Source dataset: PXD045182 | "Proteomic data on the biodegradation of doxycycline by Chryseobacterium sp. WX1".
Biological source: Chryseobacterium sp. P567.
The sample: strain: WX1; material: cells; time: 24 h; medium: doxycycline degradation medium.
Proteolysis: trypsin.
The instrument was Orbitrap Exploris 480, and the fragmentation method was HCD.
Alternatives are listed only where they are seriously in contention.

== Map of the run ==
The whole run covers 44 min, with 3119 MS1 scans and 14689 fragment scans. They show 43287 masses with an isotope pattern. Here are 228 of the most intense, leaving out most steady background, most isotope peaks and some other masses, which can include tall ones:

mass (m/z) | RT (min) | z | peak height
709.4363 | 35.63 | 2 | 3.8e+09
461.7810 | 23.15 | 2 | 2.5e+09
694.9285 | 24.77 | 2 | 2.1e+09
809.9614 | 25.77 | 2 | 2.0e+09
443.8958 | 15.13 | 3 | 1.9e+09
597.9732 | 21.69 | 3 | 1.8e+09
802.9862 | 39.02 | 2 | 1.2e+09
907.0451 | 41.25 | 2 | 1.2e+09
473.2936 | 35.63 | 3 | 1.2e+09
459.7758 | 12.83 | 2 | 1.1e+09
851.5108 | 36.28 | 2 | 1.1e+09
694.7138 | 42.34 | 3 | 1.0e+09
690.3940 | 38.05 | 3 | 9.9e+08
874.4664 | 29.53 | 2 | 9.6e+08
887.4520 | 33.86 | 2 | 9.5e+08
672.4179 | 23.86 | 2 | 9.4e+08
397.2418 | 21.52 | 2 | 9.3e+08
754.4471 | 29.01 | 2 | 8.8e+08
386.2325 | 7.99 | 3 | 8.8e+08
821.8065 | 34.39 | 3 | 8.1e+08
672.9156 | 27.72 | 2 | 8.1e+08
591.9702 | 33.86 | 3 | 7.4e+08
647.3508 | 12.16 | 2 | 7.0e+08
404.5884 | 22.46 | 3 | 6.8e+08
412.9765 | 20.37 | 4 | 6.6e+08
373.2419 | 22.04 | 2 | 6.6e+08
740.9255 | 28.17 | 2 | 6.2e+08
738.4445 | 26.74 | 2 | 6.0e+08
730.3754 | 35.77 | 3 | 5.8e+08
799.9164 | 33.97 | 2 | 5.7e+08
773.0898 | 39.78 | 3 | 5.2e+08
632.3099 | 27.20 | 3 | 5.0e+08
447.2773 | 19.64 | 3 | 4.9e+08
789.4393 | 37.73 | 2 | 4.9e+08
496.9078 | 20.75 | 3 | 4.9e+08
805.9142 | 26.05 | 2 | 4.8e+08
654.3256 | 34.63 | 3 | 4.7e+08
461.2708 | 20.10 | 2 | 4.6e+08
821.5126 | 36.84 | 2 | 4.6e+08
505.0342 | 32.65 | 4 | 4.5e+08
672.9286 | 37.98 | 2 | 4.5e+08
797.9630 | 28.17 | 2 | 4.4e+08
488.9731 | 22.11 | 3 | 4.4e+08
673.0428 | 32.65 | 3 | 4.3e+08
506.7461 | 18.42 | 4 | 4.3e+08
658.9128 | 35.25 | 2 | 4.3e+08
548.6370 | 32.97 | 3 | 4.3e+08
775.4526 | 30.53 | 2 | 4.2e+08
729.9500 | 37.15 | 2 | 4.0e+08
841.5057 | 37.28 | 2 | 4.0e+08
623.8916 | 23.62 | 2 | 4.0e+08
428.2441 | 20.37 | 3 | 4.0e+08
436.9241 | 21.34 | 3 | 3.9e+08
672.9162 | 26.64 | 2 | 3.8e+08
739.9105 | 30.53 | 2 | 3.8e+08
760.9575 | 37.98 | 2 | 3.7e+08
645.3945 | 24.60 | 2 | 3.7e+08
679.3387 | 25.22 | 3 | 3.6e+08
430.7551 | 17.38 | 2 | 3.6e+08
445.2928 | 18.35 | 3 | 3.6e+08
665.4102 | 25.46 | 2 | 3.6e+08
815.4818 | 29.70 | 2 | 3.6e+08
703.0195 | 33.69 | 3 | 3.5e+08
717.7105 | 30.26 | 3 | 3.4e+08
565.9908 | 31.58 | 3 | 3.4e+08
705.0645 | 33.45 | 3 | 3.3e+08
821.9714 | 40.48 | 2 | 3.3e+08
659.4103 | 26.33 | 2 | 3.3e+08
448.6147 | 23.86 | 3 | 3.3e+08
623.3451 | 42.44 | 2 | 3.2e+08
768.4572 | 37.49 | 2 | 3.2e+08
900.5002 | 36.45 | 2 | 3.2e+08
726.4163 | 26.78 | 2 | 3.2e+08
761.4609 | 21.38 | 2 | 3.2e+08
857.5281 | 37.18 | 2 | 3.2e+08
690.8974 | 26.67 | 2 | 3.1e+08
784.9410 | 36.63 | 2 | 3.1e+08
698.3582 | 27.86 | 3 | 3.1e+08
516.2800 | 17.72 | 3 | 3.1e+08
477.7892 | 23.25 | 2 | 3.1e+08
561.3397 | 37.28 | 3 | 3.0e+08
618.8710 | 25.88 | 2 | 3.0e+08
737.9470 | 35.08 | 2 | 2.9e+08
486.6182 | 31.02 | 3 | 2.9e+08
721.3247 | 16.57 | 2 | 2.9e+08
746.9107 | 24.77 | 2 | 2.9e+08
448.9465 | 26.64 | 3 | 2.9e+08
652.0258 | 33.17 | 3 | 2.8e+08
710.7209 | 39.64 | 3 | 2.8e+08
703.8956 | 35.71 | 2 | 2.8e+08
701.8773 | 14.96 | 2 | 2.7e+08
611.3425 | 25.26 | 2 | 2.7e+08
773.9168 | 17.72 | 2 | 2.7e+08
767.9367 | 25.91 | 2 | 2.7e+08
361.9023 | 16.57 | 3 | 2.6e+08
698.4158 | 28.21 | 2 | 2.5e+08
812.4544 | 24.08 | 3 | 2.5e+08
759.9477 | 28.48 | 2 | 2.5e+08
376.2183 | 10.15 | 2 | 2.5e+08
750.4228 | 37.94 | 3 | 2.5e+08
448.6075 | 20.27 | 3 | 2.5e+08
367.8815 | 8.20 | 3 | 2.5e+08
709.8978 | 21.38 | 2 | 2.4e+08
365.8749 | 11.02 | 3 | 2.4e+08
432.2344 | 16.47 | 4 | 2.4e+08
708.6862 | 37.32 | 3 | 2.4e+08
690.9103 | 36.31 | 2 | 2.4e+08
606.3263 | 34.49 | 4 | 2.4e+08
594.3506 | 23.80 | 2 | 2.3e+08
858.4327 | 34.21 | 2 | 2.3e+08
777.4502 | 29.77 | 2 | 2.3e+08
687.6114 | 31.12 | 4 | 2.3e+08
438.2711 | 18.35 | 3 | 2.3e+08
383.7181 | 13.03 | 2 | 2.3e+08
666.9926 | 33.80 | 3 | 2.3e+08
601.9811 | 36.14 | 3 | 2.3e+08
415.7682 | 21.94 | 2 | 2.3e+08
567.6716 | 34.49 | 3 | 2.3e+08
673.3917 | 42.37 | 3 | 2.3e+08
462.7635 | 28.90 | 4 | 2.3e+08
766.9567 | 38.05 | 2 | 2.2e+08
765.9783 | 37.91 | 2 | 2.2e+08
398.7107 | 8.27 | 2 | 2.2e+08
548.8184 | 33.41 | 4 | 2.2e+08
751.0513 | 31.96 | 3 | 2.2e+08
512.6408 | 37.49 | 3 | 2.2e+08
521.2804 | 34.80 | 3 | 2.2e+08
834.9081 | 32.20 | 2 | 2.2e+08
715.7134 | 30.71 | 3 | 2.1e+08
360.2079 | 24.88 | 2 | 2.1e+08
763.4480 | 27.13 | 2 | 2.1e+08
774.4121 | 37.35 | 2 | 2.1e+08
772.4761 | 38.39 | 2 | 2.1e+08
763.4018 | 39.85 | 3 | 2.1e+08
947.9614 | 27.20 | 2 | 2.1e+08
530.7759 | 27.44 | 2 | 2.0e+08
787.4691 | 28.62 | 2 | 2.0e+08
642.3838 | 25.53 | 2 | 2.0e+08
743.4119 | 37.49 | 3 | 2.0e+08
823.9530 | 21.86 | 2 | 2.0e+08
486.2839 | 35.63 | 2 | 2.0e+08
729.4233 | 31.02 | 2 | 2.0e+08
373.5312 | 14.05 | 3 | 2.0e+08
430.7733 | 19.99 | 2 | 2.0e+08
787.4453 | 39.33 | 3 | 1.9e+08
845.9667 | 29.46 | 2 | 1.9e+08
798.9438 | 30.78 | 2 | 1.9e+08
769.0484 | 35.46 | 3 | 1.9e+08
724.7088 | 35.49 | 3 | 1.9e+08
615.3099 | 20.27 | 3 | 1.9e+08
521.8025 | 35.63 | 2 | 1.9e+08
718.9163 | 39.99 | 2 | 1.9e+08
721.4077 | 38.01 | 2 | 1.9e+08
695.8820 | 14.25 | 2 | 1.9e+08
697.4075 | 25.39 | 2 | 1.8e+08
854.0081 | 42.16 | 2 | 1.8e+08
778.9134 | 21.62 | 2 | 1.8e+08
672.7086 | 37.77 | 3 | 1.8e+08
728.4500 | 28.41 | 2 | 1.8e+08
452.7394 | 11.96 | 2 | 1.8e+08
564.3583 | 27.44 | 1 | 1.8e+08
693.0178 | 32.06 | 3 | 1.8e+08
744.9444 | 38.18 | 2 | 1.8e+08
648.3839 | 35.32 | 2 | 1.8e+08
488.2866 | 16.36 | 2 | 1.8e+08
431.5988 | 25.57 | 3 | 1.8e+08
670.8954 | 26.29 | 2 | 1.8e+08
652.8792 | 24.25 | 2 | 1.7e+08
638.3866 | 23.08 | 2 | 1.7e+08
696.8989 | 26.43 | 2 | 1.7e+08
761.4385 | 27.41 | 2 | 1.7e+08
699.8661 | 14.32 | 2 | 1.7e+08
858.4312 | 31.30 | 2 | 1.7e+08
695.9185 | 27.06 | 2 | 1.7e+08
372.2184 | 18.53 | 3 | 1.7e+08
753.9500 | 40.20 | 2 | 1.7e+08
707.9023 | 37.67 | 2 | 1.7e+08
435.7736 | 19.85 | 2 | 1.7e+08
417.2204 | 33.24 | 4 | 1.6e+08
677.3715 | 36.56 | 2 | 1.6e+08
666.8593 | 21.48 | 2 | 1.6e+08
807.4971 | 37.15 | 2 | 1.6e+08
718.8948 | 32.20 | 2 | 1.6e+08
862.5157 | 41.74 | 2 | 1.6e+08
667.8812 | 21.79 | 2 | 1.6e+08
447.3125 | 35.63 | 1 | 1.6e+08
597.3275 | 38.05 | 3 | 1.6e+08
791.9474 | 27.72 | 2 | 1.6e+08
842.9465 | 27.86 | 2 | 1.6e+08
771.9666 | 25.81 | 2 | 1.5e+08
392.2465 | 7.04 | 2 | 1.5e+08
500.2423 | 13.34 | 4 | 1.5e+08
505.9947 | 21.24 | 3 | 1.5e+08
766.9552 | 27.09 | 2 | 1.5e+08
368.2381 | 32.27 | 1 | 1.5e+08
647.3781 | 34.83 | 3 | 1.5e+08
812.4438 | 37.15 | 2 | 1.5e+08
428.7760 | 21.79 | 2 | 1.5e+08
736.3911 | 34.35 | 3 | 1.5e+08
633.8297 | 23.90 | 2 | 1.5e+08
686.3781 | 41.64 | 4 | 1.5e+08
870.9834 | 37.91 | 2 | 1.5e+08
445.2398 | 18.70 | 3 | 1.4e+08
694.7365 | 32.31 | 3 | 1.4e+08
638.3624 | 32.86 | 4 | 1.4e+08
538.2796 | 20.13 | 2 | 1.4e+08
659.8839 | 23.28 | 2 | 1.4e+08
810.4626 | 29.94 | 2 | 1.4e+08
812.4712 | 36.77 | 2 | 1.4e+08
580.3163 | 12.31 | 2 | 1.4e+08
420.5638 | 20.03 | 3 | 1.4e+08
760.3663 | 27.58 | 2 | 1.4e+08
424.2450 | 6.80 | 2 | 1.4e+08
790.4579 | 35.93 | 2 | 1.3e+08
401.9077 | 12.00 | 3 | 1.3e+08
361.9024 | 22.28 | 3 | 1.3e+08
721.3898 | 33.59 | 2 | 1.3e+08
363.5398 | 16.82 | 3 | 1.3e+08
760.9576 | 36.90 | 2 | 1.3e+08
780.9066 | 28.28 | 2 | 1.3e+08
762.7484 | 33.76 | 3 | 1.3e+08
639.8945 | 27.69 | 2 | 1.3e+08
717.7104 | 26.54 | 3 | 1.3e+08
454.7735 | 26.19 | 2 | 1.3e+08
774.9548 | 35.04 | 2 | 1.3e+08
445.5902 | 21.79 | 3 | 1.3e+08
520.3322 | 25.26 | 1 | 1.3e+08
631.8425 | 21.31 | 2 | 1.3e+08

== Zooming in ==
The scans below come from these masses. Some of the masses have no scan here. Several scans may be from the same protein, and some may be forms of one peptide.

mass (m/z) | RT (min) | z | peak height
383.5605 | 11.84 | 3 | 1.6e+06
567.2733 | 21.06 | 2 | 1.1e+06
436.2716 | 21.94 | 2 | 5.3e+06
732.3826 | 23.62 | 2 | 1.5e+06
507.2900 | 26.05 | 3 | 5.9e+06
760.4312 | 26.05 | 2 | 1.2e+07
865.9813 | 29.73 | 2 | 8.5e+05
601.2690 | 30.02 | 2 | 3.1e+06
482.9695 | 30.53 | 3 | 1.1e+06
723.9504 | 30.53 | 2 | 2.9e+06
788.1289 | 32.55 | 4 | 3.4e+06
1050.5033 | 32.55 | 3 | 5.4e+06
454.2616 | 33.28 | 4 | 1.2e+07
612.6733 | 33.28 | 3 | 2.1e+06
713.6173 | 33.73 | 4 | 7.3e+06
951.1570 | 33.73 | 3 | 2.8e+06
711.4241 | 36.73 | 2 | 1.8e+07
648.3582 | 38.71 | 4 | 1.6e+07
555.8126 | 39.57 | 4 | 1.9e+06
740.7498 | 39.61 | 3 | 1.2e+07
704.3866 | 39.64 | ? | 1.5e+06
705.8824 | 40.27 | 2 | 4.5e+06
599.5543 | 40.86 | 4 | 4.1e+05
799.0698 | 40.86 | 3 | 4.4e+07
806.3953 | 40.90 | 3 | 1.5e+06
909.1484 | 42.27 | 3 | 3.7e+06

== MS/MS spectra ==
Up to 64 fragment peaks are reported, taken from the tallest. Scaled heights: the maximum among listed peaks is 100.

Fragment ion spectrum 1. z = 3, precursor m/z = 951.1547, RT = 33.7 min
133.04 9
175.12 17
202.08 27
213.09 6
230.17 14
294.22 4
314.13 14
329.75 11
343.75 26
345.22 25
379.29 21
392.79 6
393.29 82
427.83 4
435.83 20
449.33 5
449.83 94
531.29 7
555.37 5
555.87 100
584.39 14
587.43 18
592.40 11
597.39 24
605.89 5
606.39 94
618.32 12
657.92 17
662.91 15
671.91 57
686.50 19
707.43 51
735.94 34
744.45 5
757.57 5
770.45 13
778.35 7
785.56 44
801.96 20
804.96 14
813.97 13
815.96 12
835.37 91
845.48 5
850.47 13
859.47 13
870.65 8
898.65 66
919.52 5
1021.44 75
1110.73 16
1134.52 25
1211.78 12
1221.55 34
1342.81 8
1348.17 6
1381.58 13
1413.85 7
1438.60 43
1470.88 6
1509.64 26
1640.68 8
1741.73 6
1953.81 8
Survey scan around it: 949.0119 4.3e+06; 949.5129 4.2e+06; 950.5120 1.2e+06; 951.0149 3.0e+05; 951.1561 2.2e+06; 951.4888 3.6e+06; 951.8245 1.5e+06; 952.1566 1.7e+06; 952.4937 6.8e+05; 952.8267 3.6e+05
Top candidate: (tmt)-K(tmt)VVLPDTMAGC(cam)SLADGC(cam)SGEGLR (very high)
Interpreted peaks: b6++ at 555.87 | b4++ at 449.83 | b7++ at 606.39 | y8 at 835.37 | b3++ at 393.29 | y10 at 1021.44 | b4 at 898.65 | b8++ at 671.91 | b9++ at 707.43 | b3 at 785.56 | y14 at 1438.60 | b10++ at 735.94 | y12 at 1221.55 | b2++ at 343.75 | y15 at 1509.64 | y3 at 345.22 | y11 at 1134.52 | b7-H2O++ at 597.39 | b2 at 686.50 | b1 at 587.43 | y1 at 175.12 | b6 at 1110.73 | b8-H2O++ at 662.91 | tag ion at 230.17 | int(PDT) at 314.13 | b12-H2O++ at 850.47 | y13 at 1381.58 | b12++ at 859.47 | b7 at 1211.78 | b11++ at 815.96 | y6 at 618.32 | Imm-C(cam) at 133.04 | b8 at 1342.81 | a4 at 870.65 | y19 at 1953.81 | y16 at 1640.68 | y5 at 531.29 | b9 at 1413.85 | y7 at 778.35 | y17 at 1741.73 | b10 at 1470.88 | int(PD) at 213.09 | a3 at 757.57 | b1++ at 294.22

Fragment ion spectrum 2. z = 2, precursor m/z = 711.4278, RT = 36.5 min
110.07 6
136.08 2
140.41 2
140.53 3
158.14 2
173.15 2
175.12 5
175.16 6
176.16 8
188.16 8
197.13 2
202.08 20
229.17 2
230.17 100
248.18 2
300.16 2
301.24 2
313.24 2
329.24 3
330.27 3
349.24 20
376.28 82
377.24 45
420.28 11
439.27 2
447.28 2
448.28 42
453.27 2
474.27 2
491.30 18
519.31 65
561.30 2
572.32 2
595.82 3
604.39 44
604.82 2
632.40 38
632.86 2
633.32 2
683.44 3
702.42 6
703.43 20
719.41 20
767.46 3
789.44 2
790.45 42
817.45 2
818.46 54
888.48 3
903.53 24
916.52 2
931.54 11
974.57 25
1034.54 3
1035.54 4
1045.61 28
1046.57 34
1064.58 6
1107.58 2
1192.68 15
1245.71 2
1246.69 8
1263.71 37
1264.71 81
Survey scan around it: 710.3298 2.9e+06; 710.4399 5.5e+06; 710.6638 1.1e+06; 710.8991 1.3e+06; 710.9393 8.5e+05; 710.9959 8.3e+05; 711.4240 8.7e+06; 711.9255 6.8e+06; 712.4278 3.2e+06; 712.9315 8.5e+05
Top candidate: (tmt)-FAAIADIDK(tmt) (high)
Interpreted peaks: tag ion at 230.17 | y1 at 376.28 | b3 at 519.31 | b6 at 818.46 | b1 at 377.24 | y3 at 604.39 | y5 at 790.45 | b2 at 448.28 | b4 at 632.40 | b8 at 1046.57 | y8 at 1045.61 | y7 at 974.57 | y6 at 903.53 | a1 at 349.24 | b5 at 703.43 | y4 at 719.41 | y2 at 491.30 | b7 at 931.54 | a2 at 420.28 | precursor-H2O++ at 702.42 | y2-NH3 at 474.27 | int(IAD) at 300.16

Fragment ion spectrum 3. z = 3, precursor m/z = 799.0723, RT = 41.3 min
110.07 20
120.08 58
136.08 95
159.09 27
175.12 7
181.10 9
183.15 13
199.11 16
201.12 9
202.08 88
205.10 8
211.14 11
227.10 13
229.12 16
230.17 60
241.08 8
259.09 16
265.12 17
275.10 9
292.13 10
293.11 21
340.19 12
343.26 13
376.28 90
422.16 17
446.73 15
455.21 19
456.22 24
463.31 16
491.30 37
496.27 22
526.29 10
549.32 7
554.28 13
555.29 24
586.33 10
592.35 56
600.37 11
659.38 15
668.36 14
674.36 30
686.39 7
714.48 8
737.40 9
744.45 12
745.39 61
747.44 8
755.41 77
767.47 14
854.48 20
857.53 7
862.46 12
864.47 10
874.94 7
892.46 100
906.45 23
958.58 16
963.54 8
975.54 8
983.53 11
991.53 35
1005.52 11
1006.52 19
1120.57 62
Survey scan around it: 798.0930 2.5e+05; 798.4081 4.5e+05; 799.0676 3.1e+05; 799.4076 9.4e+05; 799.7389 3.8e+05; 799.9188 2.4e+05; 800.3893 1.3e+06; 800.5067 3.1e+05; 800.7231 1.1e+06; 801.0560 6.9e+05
Top candidate: (tmt)-ISEDAFVEYEEVYTDK(tmt) (very high)
Interpreted peaks: b6 at 892.46 | Imm-Y at 136.08 | y1 at 376.28 | y4 at 755.41 | b8 at 1120.57 | b5 at 745.39 | tag ion at 230.17 | Imm-F at 120.08 | y3 at 592.35 | y2 at 491.30 | b7 at 991.53 | b4 at 674.36 | int(EY) at 293.11 | y5 at 854.48 | int(YT) at 265.12 | int(EYE) at 422.16 | int(EE) at 259.09 | int(VE) at 229.12 | b1 at 343.26 | y6 at 983.53 | a6 at 864.47 | int(EY-H2O) at 275.10 | y4-H2O at 737.40 | int(VE-CO) at 201.12 | a7 at 963.54 | int(EE-H2O) at 241.08

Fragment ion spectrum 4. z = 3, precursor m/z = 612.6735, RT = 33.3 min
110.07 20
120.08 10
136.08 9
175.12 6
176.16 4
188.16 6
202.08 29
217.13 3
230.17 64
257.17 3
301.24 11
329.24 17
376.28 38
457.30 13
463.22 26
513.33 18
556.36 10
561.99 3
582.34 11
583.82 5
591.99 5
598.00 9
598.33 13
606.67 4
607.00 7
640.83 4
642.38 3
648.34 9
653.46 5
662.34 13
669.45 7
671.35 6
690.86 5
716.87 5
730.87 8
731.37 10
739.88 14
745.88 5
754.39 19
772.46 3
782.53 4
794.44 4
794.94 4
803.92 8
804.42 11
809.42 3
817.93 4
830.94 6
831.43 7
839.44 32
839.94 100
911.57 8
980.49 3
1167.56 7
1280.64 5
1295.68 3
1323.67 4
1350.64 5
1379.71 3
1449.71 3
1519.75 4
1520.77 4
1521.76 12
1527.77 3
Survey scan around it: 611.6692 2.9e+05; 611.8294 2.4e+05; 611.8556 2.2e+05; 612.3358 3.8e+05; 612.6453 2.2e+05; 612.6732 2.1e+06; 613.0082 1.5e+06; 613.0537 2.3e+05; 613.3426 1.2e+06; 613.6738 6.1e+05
Top candidate: not identified

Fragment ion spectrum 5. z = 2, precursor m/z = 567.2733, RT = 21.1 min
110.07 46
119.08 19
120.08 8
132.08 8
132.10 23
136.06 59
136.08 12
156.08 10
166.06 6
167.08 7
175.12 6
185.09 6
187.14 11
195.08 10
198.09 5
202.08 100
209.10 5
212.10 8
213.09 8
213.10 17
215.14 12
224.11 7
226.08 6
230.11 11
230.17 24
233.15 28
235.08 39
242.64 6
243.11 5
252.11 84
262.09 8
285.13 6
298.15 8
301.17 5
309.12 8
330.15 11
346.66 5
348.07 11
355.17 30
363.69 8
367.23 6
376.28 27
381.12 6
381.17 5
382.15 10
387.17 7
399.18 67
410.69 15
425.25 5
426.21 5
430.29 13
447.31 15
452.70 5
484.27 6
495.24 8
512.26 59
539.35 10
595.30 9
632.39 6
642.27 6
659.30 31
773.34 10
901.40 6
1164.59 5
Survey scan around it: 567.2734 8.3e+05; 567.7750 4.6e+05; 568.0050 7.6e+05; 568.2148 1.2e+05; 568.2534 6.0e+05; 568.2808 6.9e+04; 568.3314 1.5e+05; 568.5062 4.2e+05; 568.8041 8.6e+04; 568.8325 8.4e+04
Top candidate: NHFLM(ox)NQTL (very high)
Interpreted peaks: b2 at 252.11 | b3 at 399.18 | b4 at 512.26 | Imm-H at 110.07 | b2-NH3 at 235.08 | b5 at 659.30 | y2 at 233.15 | y1 at 132.10 | y2-H2O at 215.14 | b5++ at 330.15 | int(QT) at 230.11 | b6 at 773.34 | b3-NH3 at 382.15 | b5-CH4SO at 595.30 | Imm-F at 120.08 | int(M(ox)N) at 262.09 | b4-NH3 at 495.24 | int(QT-H2O) at 212.10 | a2 at 224.11 | b6++ at 387.17 | int(HF) at 285.13 | a4 at 484.27 | b7 at 901.40 | b5-NH3 at 642.27 | int(NQ) at 243.11 | b3-H2O at 381.17

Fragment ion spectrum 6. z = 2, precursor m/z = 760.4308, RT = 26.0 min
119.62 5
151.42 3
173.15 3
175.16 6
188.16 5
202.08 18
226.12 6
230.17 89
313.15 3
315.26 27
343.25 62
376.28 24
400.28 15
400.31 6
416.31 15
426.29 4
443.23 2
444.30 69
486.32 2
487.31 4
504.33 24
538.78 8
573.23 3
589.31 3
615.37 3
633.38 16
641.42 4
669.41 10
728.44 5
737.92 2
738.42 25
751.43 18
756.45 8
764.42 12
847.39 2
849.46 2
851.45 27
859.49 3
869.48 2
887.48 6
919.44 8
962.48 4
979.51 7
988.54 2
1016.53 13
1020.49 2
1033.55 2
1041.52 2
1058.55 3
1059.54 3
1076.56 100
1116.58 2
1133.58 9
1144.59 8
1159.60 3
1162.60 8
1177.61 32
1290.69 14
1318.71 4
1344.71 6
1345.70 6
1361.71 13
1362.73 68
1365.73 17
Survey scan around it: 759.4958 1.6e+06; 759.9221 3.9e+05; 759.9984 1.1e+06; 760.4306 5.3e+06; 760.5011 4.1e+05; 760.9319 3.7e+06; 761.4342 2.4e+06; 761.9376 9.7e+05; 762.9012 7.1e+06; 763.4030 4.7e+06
Top candidate: (tmt)-LTPQSMEQK(tmt) (very high)
Interpreted peaks: y7 at 1076.56 | tag ion at 230.17 | b2 at 444.30 | b1 at 343.25 | y8 at 1177.61 | a1 at 315.26 | y5 at 851.45 | y2 at 504.33 | y1 at 376.28 | precursor-H2O++ at 751.43 | y3 at 633.38 | a2 at 416.31 | b7 at 1016.53 | y4 at 764.42 | b4 at 669.41 | y7++ at 538.78 | b8 at 1144.59 | b5 at 756.45 | y6 at 979.51 | b6 at 887.48 | int(PQ) at 226.12 | a4 at 641.42 | y6-NH3 at 962.48 | b2-H2O at 426.29 | y2-NH3 at 487.31 | y8++ at 589.31 | a6 at 859.49 | int(PQSME) at 573.23 | int(PQS) at 313.15 | y3-H2O at 615.37 | y7-H2O at 1058.55 | y7-NH3 at 1059.54 | y8-H2O at 1159.60 | y2-H2O at 486.32 | a7 at 988.54 | b6-H2O at 869.48

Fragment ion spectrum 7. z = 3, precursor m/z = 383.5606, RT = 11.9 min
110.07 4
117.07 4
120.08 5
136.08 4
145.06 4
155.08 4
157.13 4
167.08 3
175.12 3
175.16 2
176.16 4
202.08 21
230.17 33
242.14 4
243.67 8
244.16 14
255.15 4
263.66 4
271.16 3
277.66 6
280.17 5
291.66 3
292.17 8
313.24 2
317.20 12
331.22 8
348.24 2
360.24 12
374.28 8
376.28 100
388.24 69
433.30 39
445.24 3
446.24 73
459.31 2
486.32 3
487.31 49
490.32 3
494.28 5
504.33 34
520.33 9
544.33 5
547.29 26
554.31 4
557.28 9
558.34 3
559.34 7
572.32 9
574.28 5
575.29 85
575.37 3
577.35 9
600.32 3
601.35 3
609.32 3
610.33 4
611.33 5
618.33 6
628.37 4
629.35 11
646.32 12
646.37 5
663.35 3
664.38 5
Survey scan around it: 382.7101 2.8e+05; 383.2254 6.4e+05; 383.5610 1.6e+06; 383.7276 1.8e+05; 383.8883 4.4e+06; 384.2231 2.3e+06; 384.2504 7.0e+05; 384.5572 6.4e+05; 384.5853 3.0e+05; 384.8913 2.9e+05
Top candidate: (tmt)-SAPSGSGK(tmt) (very high)
Interpreted peaks: y1 at 376.28 | b2 at 388.24 | y2 at 433.30 | tag ion at 230.17 | a2 at 360.24 | b1 at 317.20 | b5 at 629.35 | y3 at 520.33 | b4 at 572.32 | y4 at 577.35 | y4-H2O at 559.34 | y4-H2O++ at 280.17 | b5-H2O at 611.33 | y5-H2O at 646.37 | y5 at 664.38 | a4 at 544.33 | b4-H2O at 554.31 | a5 at 601.35

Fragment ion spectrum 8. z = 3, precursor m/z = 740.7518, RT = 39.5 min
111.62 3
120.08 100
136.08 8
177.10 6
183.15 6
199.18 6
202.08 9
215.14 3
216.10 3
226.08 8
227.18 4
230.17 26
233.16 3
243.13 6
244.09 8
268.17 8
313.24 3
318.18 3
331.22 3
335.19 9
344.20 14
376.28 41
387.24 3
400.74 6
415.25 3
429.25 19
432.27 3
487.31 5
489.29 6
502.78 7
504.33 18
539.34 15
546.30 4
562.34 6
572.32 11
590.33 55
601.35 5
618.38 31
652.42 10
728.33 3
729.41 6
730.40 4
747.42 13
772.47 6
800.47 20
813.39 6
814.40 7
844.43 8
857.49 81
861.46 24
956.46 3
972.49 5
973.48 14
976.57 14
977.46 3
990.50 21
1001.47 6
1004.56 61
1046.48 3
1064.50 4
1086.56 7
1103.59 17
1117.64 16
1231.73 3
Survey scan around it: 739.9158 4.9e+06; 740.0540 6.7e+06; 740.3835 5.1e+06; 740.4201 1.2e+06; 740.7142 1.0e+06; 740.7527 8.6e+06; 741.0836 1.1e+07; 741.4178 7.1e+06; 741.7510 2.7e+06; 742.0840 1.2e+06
Top candidate: (tmt)-TTGTPIGFIIENENQK(tmt) (high)
Interpreted peaks: Imm-F at 120.08 | b7 at 857.49 | b8 at 1004.56 | b4 at 590.33 | y1 at 376.28 | y3 at 618.38 | tag ion at 230.17 | y5 at 861.46 | y6 at 990.50 | b6 at 800.47 | y2 at 504.33 | y7 at 1103.59 | b9 at 1117.64 | a8 at 976.57 | y6-NH3 at 973.48 | y4 at 747.42 | b4-H2O at 572.32 | int(EN) at 244.09 | int(EN-H2O) at 226.08 | int(PIG) at 268.17 | y5-NH3 at 844.43 | y7-NH3 at 1086.56 | a4 at 562.34 | b3 at 489.29 | a6 at 772.47 | y4-H2O at 729.41 | int(II-CO) at 199.18 | int(IE) at 243.13 | y6-H2O at 972.49 | y2-NH3 at 487.31 | y3-NH3 at 601.35 | y4-NH3 at 730.40 | int(II) at 227.18 | int(IGF) at 318.18 | int(IE-CO) at 215.14 | int(EN-CO) at 216.10 | b2 at 432.27 | b1 at 331.22

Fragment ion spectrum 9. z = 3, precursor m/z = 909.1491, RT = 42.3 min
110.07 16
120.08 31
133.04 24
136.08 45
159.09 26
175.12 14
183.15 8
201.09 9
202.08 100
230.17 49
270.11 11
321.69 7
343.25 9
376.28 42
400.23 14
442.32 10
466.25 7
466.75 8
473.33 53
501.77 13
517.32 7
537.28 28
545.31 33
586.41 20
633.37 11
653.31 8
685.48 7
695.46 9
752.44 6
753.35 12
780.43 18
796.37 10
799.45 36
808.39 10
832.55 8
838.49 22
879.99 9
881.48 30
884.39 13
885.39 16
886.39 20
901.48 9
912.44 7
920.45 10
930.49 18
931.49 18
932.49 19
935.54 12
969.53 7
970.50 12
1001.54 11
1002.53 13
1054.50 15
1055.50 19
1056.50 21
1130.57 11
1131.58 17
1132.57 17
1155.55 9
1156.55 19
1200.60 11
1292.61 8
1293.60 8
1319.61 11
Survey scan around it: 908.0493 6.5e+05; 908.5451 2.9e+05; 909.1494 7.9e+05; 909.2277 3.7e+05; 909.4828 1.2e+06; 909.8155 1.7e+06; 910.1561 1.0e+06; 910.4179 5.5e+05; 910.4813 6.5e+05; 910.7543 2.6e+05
Top candidate: (tmt)-ESVPPVMQEN(deam)GFYNAFVIPK(tmt) (moderate) / (tmt)-ESVPPVMQENGFYN(deam)AFVIPK(tmt) (very low)
Interpreted peaks (first sequence): y2 at 473.33 | tag ion at 230.17 | Imm-Y at 136.08 | y1 at 376.28 | b3 at 545.31 | Imm-F at 120.08 | b6 at 838.49 | y3 at 586.41 | y5 at 832.55 | y4 at 685.48 | b7 at 969.53 | a3 at 517.32

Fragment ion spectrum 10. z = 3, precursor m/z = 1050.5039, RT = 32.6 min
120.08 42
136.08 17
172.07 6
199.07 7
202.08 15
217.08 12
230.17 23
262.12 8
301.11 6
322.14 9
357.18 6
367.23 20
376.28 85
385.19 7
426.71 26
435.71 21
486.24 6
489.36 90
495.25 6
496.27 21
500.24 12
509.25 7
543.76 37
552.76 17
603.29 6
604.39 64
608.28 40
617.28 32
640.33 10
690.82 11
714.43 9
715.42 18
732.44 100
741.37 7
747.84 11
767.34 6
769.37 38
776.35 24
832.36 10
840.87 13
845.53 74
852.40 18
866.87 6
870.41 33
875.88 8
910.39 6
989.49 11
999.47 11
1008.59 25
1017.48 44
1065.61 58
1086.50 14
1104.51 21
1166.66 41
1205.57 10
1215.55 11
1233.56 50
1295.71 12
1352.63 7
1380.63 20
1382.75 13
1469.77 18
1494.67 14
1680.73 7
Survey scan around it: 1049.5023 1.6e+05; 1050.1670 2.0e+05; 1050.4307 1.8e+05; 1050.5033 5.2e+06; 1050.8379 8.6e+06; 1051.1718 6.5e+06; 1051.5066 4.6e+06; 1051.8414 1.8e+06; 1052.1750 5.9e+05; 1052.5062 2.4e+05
Top candidate: (tmt)-HEGSETFSEFNGESSETGYIQDIK(tmt) (very high)
Interpreted peaks: y4 at 732.44 | y2 at 489.36 | y1 at 376.28 | y5 at 845.53 | y3 at 604.39 | y7 at 1065.61 | b9 at 1233.56 | b7 at 1017.48 | Imm-F at 120.08 | y8 at 1166.66 | b9-H2O++ at 608.28 | b5 at 769.37 | b8-H2O++ at 543.76 | b6 at 870.41 | b9++ at 617.28 | b6-H2O++ at 426.71 | y6 at 1008.59 | b12++ at 776.35 | tag ion at 230.17 | b6++ at 435.71 | b2 at 496.27 | b8 at 1104.51 | b10 at 1380.63 | b1 at 367.23 | y11 at 1469.77 | b6-H2O at 852.40 | y4-NH3 at 715.42 | b8++ at 552.76 | Imm-Y at 136.08 | b11 at 1494.67 | b8-H2O at 1086.50 | b13++ at 840.87 | b7-H2O++ at 500.24 | y9 at 1295.71 | int(SE) at 217.08 | b10++ at 690.82 | b7-H2O at 999.47 | b11++ at 747.84 | a7 at 989.49 | b9-H2O at 1215.55 | b4 at 640.33 | b13-NH3++ at 832.36 | a9 at 1205.57 | y4-H2O at 714.43 | int(TGY) at 322.14 | int(FN) at 262.12 | b14-NH3++ at 875.88 | a5 at 741.37 | a10 at 1352.63 | b5++ at 385.19 | b7++ at 509.25 | b13 at 1680.73 | int(SE-H2O) at 199.07 | int(NG) at 172.07 | int(NGE) at 301.11 | int(IQD) at 357.18 | b12-H2O++ at 767.34

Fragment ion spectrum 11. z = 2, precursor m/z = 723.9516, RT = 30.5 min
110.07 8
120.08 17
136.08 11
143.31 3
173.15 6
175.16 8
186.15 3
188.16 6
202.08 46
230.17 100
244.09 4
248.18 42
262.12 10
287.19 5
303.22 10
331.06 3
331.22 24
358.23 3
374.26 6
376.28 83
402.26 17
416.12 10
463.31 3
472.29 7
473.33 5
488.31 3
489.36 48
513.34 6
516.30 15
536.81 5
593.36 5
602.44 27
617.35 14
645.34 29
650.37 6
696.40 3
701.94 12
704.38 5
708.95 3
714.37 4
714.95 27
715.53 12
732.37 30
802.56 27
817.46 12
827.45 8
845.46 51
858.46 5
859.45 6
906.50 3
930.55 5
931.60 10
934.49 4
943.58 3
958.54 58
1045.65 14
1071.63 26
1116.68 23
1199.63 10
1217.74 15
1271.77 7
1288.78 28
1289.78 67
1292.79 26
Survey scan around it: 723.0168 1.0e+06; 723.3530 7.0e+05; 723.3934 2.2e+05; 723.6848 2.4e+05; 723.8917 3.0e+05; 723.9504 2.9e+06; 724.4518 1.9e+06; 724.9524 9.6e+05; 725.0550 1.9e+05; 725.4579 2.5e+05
Top candidate: (tmt)-TANESLIIK(tmt) (very high)
Interpreted peaks: tag ion at 230.17 | y1 at 376.28 | b7 at 958.54 | b6 at 845.46 | y2 at 489.36 | b5 at 732.37 | b4 at 645.34 | y3 at 602.44 | precursor-H2O++ at 714.95 | y5 at 802.56 | b8 at 1071.63 | b1 at 331.22 | y8 at 1116.68 | b2 at 402.26 | b3 at 516.30 | y7 at 1045.65 | a4 at 617.35 | a6 at 817.46 | y4 at 715.53 | a1 at 303.22 | y6 at 931.60 | b6-H2O at 827.45 | a2 at 374.26 | a7 at 930.55 | b5-H2O at 714.37 | int(NE) at 244.09 | a3 at 488.31

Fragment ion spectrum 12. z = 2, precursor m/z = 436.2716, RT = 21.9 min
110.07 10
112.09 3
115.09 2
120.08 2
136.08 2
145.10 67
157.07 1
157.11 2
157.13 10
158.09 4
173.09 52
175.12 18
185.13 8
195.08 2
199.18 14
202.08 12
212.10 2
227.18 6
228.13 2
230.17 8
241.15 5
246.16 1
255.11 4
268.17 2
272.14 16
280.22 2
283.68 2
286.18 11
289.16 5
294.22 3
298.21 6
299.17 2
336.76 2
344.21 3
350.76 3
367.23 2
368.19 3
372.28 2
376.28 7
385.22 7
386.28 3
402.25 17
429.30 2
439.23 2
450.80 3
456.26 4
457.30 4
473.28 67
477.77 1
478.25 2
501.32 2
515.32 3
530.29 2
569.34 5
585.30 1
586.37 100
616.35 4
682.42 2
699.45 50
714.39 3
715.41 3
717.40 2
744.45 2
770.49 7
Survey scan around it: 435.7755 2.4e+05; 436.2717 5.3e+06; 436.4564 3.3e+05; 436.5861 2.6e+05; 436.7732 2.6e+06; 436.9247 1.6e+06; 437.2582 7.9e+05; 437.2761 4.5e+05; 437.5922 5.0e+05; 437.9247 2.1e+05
Top candidate: TAILALNR (very high)
Interpreted peaks: y5 at 586.37 | a2 at 145.10 | y4 at 473.28 | b2 at 173.09 | y6 at 699.45 | y1 at 175.12 | y3 at 402.25 | y2-NH3 at 272.14 | int(IL-CO) at 199.18 | b3 at 286.18 | int(AI-CO) at 157.13 | int(AI) at 185.13 | y7 at 770.49 | y3-NH3 at 385.22 | int(AIL) at 298.21 | int(IL) at 227.18 | y5-NH3 at 569.34 | y2 at 289.16 | y1-NH3 at 158.09 | y4-NH3 at 456.26 | Imm-R-NH3 at 112.09 | b3-H2O at 268.17 | y6-NH3 at 682.42 | int(ALN) at 299.17 | int(LN) at 228.13 | y1-H2O at 157.11

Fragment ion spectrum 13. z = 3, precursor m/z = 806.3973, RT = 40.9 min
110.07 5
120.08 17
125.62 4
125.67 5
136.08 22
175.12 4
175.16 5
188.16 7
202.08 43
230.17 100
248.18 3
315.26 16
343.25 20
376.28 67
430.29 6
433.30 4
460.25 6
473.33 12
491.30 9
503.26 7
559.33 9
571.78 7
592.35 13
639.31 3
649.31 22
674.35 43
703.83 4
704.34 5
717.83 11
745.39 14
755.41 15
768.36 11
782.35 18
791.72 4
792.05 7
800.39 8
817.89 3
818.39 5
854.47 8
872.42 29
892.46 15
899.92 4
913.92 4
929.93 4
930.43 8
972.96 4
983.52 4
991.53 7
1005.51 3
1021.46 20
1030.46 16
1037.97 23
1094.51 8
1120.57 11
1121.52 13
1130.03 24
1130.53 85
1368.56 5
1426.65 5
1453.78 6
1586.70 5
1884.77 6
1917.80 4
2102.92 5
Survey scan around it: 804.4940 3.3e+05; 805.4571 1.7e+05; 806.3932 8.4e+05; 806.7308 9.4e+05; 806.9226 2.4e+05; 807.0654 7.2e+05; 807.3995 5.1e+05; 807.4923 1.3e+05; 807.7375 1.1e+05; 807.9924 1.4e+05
Compared with scan 3, the neutral mass is about 21.97 Da heavier. The peaks in common include scan 3's b5, b6, b7, b8, y1, y2, y3 and y4. Moved by the same mass: scan 3's y6 to 1005.51.
Top candidate: (tmt)-ISEDAFVEYEEVYTDK(tmt) + a sodium ion in place of a proton (+21.982 Da) (site open) (high)
Interpreted peaks: tag ion at 230.17 | y1 at 376.28 | b4 at 674.35 | y12++ at 872.42 | y15++ at 1037.97 | Imm-Y at 136.08 | y8++ at 649.31 | b1 at 343.25 | Imm-F at 120.08 | a1 at 315.26 | b6 at 892.46 | y4 at 755.41 | b5 at 745.39 | y3 at 592.35 | b8 at 1120.57 | b3 at 559.33 | y2 at 491.30 | y13++ isotope at 930.43 | precursor-H2O+++ at 800.39 | y6++ at 503.26 | b7 at 991.53 | b2 at 430.29 | y9 at 1426.65 | y13++ at 929.93 | y6 at 1005.51

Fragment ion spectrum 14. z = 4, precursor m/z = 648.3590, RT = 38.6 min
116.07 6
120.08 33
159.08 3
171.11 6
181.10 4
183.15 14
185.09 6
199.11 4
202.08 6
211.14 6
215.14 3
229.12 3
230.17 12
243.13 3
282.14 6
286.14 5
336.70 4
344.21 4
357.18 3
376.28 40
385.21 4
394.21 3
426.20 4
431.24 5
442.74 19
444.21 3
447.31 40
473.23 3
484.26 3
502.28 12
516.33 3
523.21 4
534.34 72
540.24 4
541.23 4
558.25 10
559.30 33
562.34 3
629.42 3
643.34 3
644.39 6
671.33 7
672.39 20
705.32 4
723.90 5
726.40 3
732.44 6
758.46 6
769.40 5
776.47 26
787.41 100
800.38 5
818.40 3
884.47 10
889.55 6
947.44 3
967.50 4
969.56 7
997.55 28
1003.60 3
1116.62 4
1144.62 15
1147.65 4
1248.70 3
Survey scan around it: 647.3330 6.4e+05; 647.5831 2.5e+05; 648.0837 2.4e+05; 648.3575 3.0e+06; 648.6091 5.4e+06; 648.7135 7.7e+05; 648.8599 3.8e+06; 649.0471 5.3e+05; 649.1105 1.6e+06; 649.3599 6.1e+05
Top candidate: (tmt)-NSAGIDPIFPTVGSNIELSAK(tmt) isolated at M+2 (moderate) / (tmt)-NSAGIDPIFPTVGSN(deam)IELSAK(tmt) isolated at M+1 (very low)
The extra dalton could be deamidation or an isotope peak.
Interpreted peaks (first sequence): b6 at 787.41 | y3 at 534.34 | y2 at 447.31 | y1 at 376.28 | b4 at 559.30 | Imm-F at 120.08 | b8 at 997.55 | y5 at 776.47 | b5 at 672.39 | b9 at 1144.62 | int(PI-CO) at 183.15 | tag ion at 230.17 | b3 at 502.28 | b7 at 884.47 | a8 at 969.56 | a5 at 644.39 | y5-H2O at 758.46 | y6 at 889.55 | int(GI) at 171.11 | int(PI) at 211.14 | b6-H2O at 769.40 | b2 at 431.24 | int(GID) at 286.14 | y9 at 1147.65 | int(PT) at 199.11 | b1 at 344.21 | int(PT-H2O) at 181.10 | a9 at 1116.62 | int(IE-CO) at 215.14 | int(SNIE) at 444.21 | y7 at 1003.60 | int(NIE) at 357.18 | int(SA) at 159.08 | int(IE) at 243.13 | y3-H2O at 516.33 | int(ID) at 229.12 | y4-H2O at 629.42

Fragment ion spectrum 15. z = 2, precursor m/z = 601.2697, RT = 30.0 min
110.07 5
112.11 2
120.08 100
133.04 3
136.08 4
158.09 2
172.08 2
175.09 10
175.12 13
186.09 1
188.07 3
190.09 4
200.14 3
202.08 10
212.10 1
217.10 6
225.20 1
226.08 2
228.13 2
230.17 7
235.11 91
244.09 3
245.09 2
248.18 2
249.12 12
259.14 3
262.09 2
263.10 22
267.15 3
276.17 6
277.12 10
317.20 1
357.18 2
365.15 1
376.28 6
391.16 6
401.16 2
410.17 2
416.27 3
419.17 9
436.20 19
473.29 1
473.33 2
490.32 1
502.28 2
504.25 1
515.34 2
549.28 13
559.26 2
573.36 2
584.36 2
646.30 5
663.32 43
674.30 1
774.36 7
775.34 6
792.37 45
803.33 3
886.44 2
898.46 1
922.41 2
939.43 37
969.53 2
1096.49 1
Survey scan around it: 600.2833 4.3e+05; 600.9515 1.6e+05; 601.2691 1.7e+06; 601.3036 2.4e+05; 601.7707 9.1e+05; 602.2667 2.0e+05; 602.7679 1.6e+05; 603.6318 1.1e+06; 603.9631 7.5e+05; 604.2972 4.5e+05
Top candidate: DFFENIC(cam)TR (very high)
Interpreted peaks: Imm-F at 120.08 | a2 at 235.11 | y6 at 792.37 | y5 at 663.32 | y7 at 939.43 | b2 at 263.10 | y3 at 436.20 | y4 at 549.28 | y1 at 175.12 | int(FE-CO) at 249.12 | int(FE) at 277.12 | y3-NH3 at 419.17 | y6-H2O at 774.36 | int(FEN) at 391.16 | y2 at 276.17 | y6-NH3 at 775.34 | y5-NH3 at 646.30 | int(EN) at 244.09 | y2-NH3 at 259.14 | Imm-C(cam) at 133.04 | int(NI-CO) at 200.14 | b3 at 410.17 | y1-NH3 at 158.09 | int(NI) at 228.13 | y7-NH3 at 922.41 | b2-H2O at 245.09 | int(ENI) at 357.18 | int(C(cam)T) at 262.09 | int(EN-H2O) at 226.08 | int(FENI) at 504.25

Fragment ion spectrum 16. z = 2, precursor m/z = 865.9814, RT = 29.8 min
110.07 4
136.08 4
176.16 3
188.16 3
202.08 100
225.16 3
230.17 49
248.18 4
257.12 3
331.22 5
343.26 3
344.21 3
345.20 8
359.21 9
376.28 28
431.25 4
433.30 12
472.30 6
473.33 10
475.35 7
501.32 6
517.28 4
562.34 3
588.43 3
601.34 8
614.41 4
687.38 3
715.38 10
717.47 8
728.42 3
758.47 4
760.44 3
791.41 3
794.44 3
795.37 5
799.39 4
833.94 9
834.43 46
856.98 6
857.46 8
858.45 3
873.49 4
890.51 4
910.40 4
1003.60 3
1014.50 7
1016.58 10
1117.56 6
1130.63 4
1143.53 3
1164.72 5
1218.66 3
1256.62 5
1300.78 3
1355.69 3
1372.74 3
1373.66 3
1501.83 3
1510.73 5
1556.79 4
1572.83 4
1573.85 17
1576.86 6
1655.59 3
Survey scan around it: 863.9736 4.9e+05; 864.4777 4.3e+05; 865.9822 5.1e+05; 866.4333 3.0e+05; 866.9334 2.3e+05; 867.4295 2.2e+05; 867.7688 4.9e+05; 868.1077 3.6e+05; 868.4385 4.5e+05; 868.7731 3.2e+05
Top candidate: (tmt)-EIENPSDELVK(tmt) (very high)
Interpreted peaks: tag ion at 230.17 | y1 at 376.28 | b4 at 715.38 | y7 at 1016.58 | b1 at 359.21 | y4 at 717.47 | b3 at 601.34 | precursor-NH3++ at 857.46 | b7 at 1014.50 | y2 at 475.35 | b2 at 472.30 | precursor-H2O++ at 856.98 | a1 at 331.22 | b9 at 1256.62 | y8 at 1130.63 | b8 at 1143.53 | y3 at 588.43 | y10 at 1372.74 | b10 at 1355.69

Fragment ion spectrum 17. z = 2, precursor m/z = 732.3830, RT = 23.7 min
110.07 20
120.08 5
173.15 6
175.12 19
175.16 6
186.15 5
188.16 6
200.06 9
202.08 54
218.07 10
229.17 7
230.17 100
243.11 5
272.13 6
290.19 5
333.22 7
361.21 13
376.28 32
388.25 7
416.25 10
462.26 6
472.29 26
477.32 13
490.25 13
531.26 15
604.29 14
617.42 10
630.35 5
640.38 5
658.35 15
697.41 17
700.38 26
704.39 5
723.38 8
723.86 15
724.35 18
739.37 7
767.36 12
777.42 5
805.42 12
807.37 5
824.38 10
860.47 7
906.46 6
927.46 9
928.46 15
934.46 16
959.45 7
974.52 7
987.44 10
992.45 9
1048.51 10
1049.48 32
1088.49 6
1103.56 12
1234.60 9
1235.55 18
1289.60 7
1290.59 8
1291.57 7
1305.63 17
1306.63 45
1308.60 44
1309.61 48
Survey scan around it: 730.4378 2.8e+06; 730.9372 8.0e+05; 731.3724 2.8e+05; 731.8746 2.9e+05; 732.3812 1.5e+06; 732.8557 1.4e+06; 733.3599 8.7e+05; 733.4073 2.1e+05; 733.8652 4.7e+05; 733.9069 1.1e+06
Top candidate: (tmt)-MENYGYTK(tmt) (very high)
Interpreted peaks: tag ion at 230.17 | y1 at 376.28 | y4 at 697.41 | precursor-NH3++ at 723.86 | b3 at 604.29 | b2 at 490.25 | b1 at 361.21 | y2 at 477.32 | y7 at 1103.56 | b4 at 767.36 | b6 at 987.44 | b5 at 824.38 | precursor-H2O++ at 723.38 | a4 at 739.37 | a6 at 959.45 | y5 at 860.47 | y6 at 974.52 | a1 at 333.22 | b7 at 1088.49 | a2 at 462.26 | y3 at 640.38
Another precursor seems to contribute: (tmt)-WGGQFENQNR/2 at m/z 732.86, with y1 at 175.12 | y4 at 531.26 | b4 at 658.35 | b5 at 805.42 | y6 at 807.37 | b6 at 934.46 | y8 at 992.45 | b7 at 1048.51 | y9 at 1049.48

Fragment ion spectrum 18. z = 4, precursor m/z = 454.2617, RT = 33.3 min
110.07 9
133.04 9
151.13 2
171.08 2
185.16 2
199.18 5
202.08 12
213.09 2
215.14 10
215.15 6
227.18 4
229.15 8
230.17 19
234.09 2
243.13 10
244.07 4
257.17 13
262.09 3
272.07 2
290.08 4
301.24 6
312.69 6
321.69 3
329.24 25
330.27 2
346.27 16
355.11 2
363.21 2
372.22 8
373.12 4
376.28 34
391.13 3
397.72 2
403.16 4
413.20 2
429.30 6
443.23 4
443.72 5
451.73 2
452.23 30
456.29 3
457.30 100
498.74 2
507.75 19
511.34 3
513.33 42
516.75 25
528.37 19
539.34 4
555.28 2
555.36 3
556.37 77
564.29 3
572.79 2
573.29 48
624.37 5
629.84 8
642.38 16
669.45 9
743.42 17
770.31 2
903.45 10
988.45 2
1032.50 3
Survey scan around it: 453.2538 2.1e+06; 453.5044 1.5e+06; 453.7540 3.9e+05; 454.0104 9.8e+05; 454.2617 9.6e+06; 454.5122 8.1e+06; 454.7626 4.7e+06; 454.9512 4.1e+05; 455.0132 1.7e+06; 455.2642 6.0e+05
Top candidate: (tmt)-VQVILEC(cam)TEHK(tmt) (very high)
Interpreted peaks: b2 at 457.30 | b3 at 556.37 | y7++ at 573.29 | y2 at 513.33 | y1 at 376.28 | y5++ at 452.23 | b1 at 329.24 | y6++ at 516.75 | a3 at 528.37 | tag ion at 230.17 | y6-H2O++ at 507.75 | y4 at 743.42 | y3 at 642.38 | y2++ at 257.17 | int(LE-CO) at 215.14 | int(LE) at 243.13 | y5 at 903.45 | Imm-H at 110.07 | Imm-C(cam) at 133.04 | b4 at 669.45 | y8++ at 629.84 | y4++ at 372.22 | a1 at 301.24 | y3-H2O++ at 312.69 | a2 at 429.30 | int(IL-CO) at 199.18 | y5-NH3++ at 443.72 | y3-H2O at 624.37 | int(C(cam)T-H2O) at 244.07 | int(EC(cam)T-H2O) at 373.12 | b3-NH3 at 539.34 | int(LEC(cam)) at 403.16 | int(EC(cam)) at 290.08 | int(IL) at 227.18 | y5-H2O++ at 443.23 | y3++ at 321.69 | y6 at 1032.50 | int(C(cam)T) at 262.09 | y7-H2O++ at 564.29 | int(EC(cam)T) at 391.13 | int(EC(cam)-H2O) at 272.07 | y4-H2O++ at 363.21 | int(C(cam)T-CO) at 234.09

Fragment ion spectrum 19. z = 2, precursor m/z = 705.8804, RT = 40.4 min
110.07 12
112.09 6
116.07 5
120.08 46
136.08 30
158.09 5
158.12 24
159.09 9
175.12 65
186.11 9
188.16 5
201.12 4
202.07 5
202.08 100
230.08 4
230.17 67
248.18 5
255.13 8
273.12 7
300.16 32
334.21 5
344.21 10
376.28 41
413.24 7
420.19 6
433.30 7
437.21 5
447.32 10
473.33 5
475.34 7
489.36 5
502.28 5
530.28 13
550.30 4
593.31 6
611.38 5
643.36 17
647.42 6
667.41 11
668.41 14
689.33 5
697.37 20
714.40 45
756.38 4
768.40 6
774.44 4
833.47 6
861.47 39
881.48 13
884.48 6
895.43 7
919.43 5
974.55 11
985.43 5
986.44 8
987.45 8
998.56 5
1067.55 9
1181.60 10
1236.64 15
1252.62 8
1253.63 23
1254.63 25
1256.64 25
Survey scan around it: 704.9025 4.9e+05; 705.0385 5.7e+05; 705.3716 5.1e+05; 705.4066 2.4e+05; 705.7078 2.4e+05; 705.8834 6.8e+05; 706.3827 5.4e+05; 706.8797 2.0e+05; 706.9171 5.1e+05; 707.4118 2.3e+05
Top candidate: (tmt)-NGELAFIFDR (very high)
Interpreted peaks: tag ion at 230.17 | y1 at 175.12 | Imm-F at 120.08 | b5 at 714.40 | b6 at 861.47 | int(GEL) at 300.16 | y5 at 697.37 | b4 at 643.36 | b9 at 1236.64 | y7 at 881.48 | b3 at 530.28 | b7 at 974.55 | b1 at 344.21 | y9 at 1067.55 | y2-NH3 at 273.12 | Imm-R-NH3 at 112.09 | y3-NH3 at 420.19 | y6 at 768.40 | a6 at 833.47 | a3 at 502.28 | y1-NH3 at 158.09 | y3 at 437.21 | y4 at 550.30

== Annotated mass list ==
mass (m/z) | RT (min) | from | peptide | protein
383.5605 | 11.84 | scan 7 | (tmt)-SAPSGSGK(tmt) | gmk
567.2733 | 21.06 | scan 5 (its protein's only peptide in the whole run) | NHFLM(ox)NQTL | bamA (rests on one peptide)
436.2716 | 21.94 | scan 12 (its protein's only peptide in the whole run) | TAILALNR | Murein L,D-transpeptidase (A0AAD1DXA1) (rests on one peptide)
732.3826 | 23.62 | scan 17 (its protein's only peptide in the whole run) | (tmt)-MENYGYTK(tmt) | TM2 domain-containing protein (A0A411DJL8) (rests on one peptide)
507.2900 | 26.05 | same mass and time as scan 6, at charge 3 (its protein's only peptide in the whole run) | (tmt)-LTPQSMEQK(tmt) | Carboxypeptidase-like regulatory domain-containing protein (A0A411DHV3) (rests on one peptide)
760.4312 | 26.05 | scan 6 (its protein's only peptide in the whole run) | (tmt)-LTPQSMEQK(tmt) | Carboxypeptidase-like regulatory domain-containing protein (A0A411DHV3) (rests on one peptide)
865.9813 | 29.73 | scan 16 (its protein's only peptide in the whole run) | (tmt)-EIENPSDELVK(tmt) | Type I restriction endonuclease (A0AAJ1R5U3) (rests on one peptide)
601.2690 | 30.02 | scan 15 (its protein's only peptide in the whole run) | DFFENIC(cam)TR | ydiU (rests on one peptide)
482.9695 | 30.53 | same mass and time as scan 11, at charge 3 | (tmt)-TANESLIIK(tmt) | histidine kinase (A0A411DN82)
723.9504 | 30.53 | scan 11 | (tmt)-TANESLIIK(tmt) | histidine kinase (A0A411DN82)
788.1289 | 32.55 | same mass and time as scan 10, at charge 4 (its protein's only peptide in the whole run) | (tmt)-HEGSETFSEFNGESSETGYIQDIK(tmt) | Uncharacterized protein (A0A411DQ22) (rests on one peptide)
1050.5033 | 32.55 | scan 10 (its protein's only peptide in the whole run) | (tmt)-HEGSETFSEFNGESSETGYIQDIK(tmt) | Uncharacterized protein (A0A411DQ22) (rests on one peptide)
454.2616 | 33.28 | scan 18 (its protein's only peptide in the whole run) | (tmt)-VQVILEC(cam)TEHK(tmt) | rpmG (rests on one peptide)
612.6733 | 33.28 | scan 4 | unassigned | -
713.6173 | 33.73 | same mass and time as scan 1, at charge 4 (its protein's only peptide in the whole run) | (tmt)-K(tmt)VVLPDTMAGC(cam)SLADGC(cam)SGEGLR | nadA (rests on one peptide)
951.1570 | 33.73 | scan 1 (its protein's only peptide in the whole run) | (tmt)-K(tmt)VVLPDTMAGC(cam)SLADGC(cam)SGEGLR | nadA (rests on one peptide)
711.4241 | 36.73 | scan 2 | (tmt)-FAAIADIDK(tmt) | Uncharacterized protein (A0A411DTS3)
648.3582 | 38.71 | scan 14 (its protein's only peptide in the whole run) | (tmt)-NSAGIDPIFPTVGSNIELSAK(tmt) isolated at M+2 (uncertain) | a variant or close relative of bamA (rests on one peptide)
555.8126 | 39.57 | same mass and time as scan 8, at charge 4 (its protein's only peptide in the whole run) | (tmt)-TTGTPIGFIIENENQK(tmt) | aroC (rests on one peptide)
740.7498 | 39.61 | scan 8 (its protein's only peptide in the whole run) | (tmt)-TTGTPIGFIIENENQK(tmt) | aroC (rests on one peptide)
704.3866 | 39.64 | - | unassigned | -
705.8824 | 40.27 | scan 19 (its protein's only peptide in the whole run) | (tmt)-NGELAFIFDR | Probable transcriptional regulatory protein EU348_11985 (A0A411DNE0) (rests on one peptide)
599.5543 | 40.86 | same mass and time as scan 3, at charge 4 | (tmt)-ISEDAFVEYEEVYTDK(tmt) | gmk
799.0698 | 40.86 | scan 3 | (tmt)-ISEDAFVEYEEVYTDK(tmt) | gmk
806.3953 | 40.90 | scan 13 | (tmt)-ISEDAFVEYEEVYTDK(tmt) + a sodium ion in place of a proton (+21.982 Da) (site open) | gmk
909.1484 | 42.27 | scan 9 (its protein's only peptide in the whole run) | (tmt)-ESVPPVMQEN(deam)GFYNAFVIPK(tmt) (uncertain) | Murein L,D-transpeptidase (A0AAD1DXA1) (rests on one peptide)

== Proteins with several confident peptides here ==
- Scans 3, 7 and 13: 2 peptides of Guanylate kinase (gmk, A0A411DKA2, Chryseobacterium indologenes). These scans cover residues 8-15 and 62-77 of its 188 residues.
- Scans 5 and 14: 2 peptides of Outer membrane protein assembly factor BamA (bamA, A0A411DNP8, Chryseobacterium indologenes) or of its close relatives.
- Scans 9 and 12: 2 peptides of Murein L,D-transpeptidase (EG352_21040, A0AAD1DXA1, Chryseobacterium indologenes). These scans cover residues 62-81 and 103-110 of its 346 residues.